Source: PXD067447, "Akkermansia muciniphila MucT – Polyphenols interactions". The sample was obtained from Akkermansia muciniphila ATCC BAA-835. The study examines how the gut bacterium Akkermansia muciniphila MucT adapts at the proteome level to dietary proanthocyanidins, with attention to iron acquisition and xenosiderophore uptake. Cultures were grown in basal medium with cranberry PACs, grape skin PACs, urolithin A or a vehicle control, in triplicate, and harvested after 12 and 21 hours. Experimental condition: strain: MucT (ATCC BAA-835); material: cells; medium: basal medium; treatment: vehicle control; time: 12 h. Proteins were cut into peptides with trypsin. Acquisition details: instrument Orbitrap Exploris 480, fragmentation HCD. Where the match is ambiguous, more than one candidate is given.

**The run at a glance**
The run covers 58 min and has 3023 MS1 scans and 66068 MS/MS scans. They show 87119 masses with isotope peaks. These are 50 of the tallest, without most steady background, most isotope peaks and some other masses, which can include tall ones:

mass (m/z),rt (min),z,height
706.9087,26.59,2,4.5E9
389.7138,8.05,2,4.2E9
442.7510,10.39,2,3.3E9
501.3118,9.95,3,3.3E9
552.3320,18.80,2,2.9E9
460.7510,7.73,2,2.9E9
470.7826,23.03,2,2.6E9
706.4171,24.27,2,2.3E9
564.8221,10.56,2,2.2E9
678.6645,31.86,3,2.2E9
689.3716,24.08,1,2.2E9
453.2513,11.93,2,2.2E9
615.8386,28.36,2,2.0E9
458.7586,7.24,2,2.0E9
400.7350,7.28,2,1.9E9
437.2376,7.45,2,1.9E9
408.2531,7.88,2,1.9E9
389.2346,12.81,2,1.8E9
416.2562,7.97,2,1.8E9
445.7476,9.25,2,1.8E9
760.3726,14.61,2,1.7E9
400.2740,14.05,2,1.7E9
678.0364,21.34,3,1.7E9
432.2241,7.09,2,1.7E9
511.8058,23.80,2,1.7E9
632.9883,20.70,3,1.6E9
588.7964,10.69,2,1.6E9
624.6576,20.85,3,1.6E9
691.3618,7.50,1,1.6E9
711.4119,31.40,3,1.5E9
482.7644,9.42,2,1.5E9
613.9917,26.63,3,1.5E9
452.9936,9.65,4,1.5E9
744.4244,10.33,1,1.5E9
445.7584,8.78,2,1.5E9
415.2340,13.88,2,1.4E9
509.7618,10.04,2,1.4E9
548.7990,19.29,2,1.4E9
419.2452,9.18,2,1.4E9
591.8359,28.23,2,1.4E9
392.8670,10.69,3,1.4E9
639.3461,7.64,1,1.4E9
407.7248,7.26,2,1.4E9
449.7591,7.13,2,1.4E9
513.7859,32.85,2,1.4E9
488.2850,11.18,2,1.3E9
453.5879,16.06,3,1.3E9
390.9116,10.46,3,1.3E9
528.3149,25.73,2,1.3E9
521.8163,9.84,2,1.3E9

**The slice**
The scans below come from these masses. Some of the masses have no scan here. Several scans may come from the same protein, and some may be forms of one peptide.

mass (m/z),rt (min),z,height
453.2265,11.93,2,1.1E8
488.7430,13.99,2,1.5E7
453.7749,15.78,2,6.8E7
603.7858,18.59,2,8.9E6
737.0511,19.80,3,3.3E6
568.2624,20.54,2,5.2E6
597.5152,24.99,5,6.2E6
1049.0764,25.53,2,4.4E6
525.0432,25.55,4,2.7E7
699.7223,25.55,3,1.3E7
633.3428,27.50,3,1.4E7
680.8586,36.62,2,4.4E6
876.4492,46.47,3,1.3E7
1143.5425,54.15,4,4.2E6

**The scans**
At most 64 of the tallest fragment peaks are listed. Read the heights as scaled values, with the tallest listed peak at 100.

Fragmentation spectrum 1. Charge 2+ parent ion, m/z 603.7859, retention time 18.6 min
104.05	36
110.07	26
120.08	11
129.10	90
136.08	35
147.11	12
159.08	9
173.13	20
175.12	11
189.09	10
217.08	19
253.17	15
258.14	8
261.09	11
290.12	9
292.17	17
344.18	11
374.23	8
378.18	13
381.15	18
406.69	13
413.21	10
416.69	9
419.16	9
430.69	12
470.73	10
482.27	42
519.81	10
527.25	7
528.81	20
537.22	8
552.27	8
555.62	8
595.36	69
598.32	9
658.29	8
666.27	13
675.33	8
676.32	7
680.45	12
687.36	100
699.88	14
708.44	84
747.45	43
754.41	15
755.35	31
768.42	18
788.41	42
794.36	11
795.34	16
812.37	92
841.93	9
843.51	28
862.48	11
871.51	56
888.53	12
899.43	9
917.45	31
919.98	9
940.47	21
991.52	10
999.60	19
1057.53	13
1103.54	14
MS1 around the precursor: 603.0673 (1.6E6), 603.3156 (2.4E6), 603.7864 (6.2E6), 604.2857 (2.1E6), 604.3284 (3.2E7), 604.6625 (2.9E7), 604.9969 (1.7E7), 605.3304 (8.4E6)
Possible peptides:
  TGMETPAC(pam)GLR (confidence 70%)
  other (confidence 30%)
Ions assigned:
y6: 687.36
y7: 788.41
immonium M: 104.05
y8: 917.45
y6(2+): 344.18
y1: 175.12
b3: 290.12
y8-H2O: 899.43
b4: 419.16
b2: 159.08

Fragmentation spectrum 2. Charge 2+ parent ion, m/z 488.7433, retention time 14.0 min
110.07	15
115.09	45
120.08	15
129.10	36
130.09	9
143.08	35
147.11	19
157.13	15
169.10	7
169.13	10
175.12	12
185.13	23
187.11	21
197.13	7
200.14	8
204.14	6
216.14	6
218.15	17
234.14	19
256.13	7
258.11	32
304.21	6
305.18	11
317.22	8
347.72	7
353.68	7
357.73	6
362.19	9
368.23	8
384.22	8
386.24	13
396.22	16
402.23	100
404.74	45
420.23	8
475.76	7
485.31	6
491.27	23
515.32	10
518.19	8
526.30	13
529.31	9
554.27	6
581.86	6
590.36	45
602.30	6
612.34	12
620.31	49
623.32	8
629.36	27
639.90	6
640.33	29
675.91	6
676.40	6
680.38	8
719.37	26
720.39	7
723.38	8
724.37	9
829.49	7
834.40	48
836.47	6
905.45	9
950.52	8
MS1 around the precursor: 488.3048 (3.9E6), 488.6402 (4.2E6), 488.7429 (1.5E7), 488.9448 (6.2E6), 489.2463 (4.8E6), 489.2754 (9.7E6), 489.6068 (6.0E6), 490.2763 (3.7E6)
Possible peptides:
  AADVEACVAK (confidence 99%)
Ions assigned:
y6: 620.31
y8: 834.40
a2: 115.09
y1-H2O: 129.10
b2: 143.08
b3: 258.11
y7: 719.37
y5: 491.27
y1: 147.11
y2: 218.15
y9: 905.45
y1-NH3: 130.09
y4: 420.23
y3: 317.22
y2-H2O: 200.14
y6-H2O: 602.30

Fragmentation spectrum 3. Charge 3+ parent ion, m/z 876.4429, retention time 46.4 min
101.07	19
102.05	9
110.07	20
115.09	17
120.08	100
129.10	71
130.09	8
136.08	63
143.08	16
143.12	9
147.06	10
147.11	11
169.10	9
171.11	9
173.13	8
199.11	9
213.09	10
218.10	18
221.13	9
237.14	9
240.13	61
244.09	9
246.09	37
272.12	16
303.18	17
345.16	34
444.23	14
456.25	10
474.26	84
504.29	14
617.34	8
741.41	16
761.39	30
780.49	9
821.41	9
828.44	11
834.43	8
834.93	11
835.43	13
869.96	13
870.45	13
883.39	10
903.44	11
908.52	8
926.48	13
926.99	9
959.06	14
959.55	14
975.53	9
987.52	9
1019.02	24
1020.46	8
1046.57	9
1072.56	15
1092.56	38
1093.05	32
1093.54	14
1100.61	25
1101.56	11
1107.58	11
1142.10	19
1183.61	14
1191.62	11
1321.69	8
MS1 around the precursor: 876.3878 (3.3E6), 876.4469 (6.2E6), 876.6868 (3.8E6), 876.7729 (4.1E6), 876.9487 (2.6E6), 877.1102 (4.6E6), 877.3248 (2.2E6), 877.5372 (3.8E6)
Possible peptides:
  AC(pam)VVFGQIADQLQHAFSPAVPTEK (confidence 40%)
  other (confidence 60%)
Ions assigned:
immonium F: 120.08
y4: 474.26
y1-H2O: 129.10
y20(2+): 1092.56
b2: 246.09
b3: 345.16
y19(2+): 1019.02
immonium H: 110.07
immonium Q: 101.07
y21(2+): 1142.10
a2: 218.10
y7: 741.41
b4: 444.23
y11: 1183.61
prec-H2O(3+): 870.45
y16(2+): 869.96
y17(2+): 926.48
y15(2+)+2i: 835.43
y22(2+): 1191.62
y1: 147.11
y8: 828.44
y15(2+)+i: 834.93
y4-H2O: 456.25
DQ internal: 244.09
PA internal: 169.10
AV internal: 171.11
PT internal: 199.11
AV-CO internal: 143.12
y10: 1046.57
immonium E: 102.05
y1-NH3: 130.09
y15(2+): 834.43

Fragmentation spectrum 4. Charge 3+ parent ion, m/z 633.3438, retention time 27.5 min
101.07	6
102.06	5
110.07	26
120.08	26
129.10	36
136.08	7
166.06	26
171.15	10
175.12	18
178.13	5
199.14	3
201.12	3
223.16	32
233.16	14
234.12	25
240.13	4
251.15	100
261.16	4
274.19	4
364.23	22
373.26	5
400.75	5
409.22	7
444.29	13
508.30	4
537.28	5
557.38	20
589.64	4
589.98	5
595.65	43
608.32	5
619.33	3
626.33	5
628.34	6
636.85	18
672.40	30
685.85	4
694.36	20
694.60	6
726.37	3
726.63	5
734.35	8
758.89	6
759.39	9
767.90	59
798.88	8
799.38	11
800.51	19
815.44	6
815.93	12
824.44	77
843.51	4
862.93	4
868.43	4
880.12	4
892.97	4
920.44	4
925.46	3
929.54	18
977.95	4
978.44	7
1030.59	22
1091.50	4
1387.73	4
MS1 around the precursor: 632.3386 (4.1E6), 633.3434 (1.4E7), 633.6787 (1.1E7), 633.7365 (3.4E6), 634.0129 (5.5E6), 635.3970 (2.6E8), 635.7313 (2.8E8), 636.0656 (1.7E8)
Possible peptides:
  LHIFDNQTEKDLAVVR (confidence 99%)
Ions assigned:
b2: 251.15
y14(2+): 824.44
y13(2+): 767.90
y15(3+): 595.65
a2: 223.16
y6: 672.40
immonium H: 110.07
immonium F: 120.08
y9: 1030.59
b3: 364.23
y5: 557.38
y12(2+): 694.36
y7: 800.51
y1: 175.12
y11(2+): 636.85
y8: 929.54
IF-CO internal: 233.16
y4: 444.29
y14-NH3(2+): 815.93
VV-CO internal: 171.15
y13-NH3(2+): 759.39
y14-H2O(2+): 815.44
y13-H2O(2+): 758.89
immonium Q: 101.07
y11-NH3(2+): 628.34
y3: 373.26
y7(2+): 400.75
b5-H2O: 608.32
b5: 626.33
immonium E: 102.06
y2: 274.19
y15(2+): 892.97
IF internal: 261.16
b7: 868.43
y12-NH3(2+): 685.85
y12: 1387.73
VV internal: 199.14

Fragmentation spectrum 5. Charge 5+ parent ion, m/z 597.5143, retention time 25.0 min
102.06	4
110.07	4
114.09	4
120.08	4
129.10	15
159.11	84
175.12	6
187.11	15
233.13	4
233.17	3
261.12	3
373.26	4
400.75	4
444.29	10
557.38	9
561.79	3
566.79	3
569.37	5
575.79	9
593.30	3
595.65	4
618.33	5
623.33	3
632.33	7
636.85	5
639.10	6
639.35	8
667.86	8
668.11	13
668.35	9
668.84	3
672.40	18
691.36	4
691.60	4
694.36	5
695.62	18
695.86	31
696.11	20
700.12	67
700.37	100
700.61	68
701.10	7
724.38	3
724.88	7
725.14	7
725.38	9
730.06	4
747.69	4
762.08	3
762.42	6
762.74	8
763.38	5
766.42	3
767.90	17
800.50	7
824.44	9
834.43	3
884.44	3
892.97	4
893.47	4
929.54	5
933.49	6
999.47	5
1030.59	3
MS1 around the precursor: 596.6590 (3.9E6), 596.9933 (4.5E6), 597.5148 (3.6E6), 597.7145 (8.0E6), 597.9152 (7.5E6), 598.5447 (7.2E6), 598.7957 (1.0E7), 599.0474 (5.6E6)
Against scan 4, the neutral mass is about 1085.53 Da heavier. Recurring here: scan 4's y8, y9, y11(2+), y12(2+), y13(2+), y14(2+), y15(2+) and y15(3+).
Possible peptides:
  SVEDYHRAKLHIFDNQTEKDLAVVR (confidence 99%)
Ions assigned:
a2: 159.11
y6: 672.40
y13(2+): 767.90
b2: 187.11
y4: 444.29
y14(2+): 824.44
b12(2+): 725.38
y5: 557.38
y7: 800.50
y1: 175.12
y12(2+): 694.36
y8: 929.54
y11(2+): 636.85
immonium F: 120.08
y15(2+)+i: 893.47
y15(3+): 595.65
immonium E: 102.06
immonium H: 110.07
y7(2+): 400.75
y3: 373.26
y15(2+): 892.97
b11(2+): 668.84
y9: 1030.59

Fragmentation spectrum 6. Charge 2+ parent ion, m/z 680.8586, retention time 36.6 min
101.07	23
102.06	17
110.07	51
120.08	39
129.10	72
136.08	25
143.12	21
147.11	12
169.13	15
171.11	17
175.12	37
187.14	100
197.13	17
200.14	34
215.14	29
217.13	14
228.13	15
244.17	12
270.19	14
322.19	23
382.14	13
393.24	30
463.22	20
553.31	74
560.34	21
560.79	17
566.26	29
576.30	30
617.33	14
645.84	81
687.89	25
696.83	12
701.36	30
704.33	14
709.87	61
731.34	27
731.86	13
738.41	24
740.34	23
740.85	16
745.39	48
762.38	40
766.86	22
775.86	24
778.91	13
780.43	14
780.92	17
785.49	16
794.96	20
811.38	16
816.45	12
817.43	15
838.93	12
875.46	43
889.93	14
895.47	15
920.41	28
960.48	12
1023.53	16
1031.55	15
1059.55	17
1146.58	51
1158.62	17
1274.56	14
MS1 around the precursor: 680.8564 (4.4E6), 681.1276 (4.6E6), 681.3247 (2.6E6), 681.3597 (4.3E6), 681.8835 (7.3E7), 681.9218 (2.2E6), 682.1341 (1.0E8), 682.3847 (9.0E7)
Possible peptides:
  TLDGVLWLNDSK (confidence 99%)
Ions assigned:
a2: 187.14
y1-H2O: 129.10
y10: 1146.58
y7: 875.46
y6: 762.38
y5: 576.30
b2: 215.14
y4: 463.22
b2-H2O: 197.13
y9: 1031.55
y1: 147.11

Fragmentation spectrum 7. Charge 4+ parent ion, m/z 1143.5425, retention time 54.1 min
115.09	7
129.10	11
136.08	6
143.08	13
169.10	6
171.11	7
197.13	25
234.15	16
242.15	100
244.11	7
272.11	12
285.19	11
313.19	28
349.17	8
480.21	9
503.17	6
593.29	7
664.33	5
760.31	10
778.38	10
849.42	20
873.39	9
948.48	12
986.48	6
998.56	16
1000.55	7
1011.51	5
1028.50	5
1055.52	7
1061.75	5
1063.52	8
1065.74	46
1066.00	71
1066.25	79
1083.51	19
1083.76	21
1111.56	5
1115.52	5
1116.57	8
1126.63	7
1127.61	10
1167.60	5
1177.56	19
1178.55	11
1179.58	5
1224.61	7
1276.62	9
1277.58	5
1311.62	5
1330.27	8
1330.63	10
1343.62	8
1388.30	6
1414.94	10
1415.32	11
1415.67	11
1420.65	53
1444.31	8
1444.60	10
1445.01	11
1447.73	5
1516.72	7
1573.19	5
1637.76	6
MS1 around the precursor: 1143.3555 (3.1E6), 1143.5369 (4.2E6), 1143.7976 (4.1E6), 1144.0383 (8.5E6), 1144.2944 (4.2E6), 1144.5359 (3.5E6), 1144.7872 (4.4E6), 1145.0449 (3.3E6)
Possible peptides: no peptide assigned

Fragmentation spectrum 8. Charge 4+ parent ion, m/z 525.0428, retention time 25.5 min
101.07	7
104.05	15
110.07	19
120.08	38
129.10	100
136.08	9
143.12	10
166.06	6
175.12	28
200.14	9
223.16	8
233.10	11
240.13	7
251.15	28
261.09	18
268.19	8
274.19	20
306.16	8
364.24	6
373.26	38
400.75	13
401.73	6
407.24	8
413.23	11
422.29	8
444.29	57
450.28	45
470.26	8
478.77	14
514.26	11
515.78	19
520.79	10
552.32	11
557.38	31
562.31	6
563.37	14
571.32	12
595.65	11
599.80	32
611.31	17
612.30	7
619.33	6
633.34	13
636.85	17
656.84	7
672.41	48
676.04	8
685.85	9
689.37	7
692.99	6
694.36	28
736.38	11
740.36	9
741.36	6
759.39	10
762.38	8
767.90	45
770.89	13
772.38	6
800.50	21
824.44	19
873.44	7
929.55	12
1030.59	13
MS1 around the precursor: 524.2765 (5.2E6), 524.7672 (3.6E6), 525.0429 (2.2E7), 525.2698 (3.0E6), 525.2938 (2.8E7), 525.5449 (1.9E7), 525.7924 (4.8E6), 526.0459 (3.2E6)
Against scan 4, this peptide measures about 199.13 Da heavier. The peaks in common include scan 4's y7(2+), y8, y9, y11(2+), y12(2+), y13(2+), y14(2+) and y15(3+). Shifted by that mass: scan 4's b2 to 450.28 (b4 here), b3 to 563.37 (b5 here).
Possible peptides:
  AKLHIFDNQTEKDLAVVR (confidence 99%)
Ions assigned:
y4: 444.29
y6: 672.41
y13(2+): 767.90
b4: 450.28
immonium F: 120.08
y3: 373.26
y5: 557.38
LH internal: 251.15
y12(2+): 694.36
y1: 175.12
y7: 800.50
y2: 274.19
y14(2+): 824.44
immonium H: 110.07
y11(2+): 636.85
b5: 563.37
y7(2+): 400.75
b13(2+): 770.89
y9: 1030.59
y16(3+): 633.34
y8: 929.55
y10-NH3(2+): 571.32
y15(3+): 595.65
b7(2+): 413.23
b13(3+): 514.26
y13-NH3(2+): 759.39
prec-NH3(4+): 520.79
y12-NH3(2+): 685.85
b2: 200.14
b13-NH3(2+): 762.38
LH-CO internal: 223.16
b8(2+): 470.26
a4: 422.29
y17(3+): 676.04
immonium Q: 101.07
LHI internal: 364.24

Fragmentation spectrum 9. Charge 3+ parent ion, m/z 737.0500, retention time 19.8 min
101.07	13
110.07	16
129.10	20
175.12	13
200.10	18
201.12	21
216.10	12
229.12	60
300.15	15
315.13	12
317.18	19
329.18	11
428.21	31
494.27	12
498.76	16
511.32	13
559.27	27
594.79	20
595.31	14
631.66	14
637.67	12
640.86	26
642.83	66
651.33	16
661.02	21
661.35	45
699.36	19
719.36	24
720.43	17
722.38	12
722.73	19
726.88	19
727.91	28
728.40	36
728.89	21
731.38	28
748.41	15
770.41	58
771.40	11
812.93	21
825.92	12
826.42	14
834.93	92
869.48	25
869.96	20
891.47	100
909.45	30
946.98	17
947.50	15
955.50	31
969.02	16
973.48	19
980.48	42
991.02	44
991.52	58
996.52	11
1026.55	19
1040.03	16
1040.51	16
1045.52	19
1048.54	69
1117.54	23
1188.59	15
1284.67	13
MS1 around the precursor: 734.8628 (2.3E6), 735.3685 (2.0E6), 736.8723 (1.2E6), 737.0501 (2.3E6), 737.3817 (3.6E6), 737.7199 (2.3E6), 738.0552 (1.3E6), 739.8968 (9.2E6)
Possible peptides: unassigned

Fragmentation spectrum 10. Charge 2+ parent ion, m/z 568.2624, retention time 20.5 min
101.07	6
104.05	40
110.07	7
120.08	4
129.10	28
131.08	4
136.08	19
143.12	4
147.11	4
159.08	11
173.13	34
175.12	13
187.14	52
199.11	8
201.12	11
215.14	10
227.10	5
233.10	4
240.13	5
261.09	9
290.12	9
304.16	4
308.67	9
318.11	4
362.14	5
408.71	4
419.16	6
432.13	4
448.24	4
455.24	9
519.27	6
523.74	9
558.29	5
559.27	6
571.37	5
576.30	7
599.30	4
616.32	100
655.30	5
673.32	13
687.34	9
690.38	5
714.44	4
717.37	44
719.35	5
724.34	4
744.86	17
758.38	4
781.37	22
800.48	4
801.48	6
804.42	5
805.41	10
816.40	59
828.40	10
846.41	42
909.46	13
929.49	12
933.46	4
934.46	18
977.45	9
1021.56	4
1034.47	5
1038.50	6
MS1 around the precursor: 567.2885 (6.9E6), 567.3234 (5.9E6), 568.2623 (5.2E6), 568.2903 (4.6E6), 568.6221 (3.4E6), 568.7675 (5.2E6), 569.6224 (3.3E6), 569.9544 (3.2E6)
Possible peptides:
  TGMETPACGLR (confidence 90%)
Ions assigned:
y6: 616.32
y7: 717.37
y8: 846.41
immonium M: 104.05
y1: 175.12
b2: 159.08
y8-H2O: 828.40
b3: 290.12
y6(2+): 308.67
y9: 977.45
b4: 419.16
y5: 519.27
y10: 1034.47
MET internal: 362.14
a2: 131.08
y6-NH3: 599.30
GME internal: 318.11
y4: 448.24

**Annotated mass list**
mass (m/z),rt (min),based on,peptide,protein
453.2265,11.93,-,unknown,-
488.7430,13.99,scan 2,AADVEACVAK,murD
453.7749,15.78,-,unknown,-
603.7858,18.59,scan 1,TGMETPAC(pam)GLR (uncertain),"NADH-quinone oxidoreductase subunit J (B2ULY4), if the peptide is right"
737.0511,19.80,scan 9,unknown,-
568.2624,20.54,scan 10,TGMETPACGLR,NADH-quinone oxidoreductase subunit J (B2ULY4)
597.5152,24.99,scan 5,SVEDYHRAKLHIFDNQTEKDLAVVR,murD
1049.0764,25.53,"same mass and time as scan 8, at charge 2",AKLHIFDNQTEKDLAVVR,murD
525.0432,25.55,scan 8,AKLHIFDNQTEKDLAVVR,murD
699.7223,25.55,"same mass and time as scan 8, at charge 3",AKLHIFDNQTEKDLAVVR,murD
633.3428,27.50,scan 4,LHIFDNQTEKDLAVVR,murD
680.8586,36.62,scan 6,TLDGVLWLNDSK,murD
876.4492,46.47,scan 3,AC(pam)VVFGQIADQLQHAFSPAVPTEK (only a guess),"murD, if the peptide is right"
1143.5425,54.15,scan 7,unknown,-

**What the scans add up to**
- Scans 2, 4, 5, 6 and 8: 5 peptides of UDP-N-acetylmuramoylalanine--D-glutamate ligase (murD, B2UPV8). These scans cover residues 189-213, 304-315 and 383-392 of its 436 residues. Scan 3 may belong here too.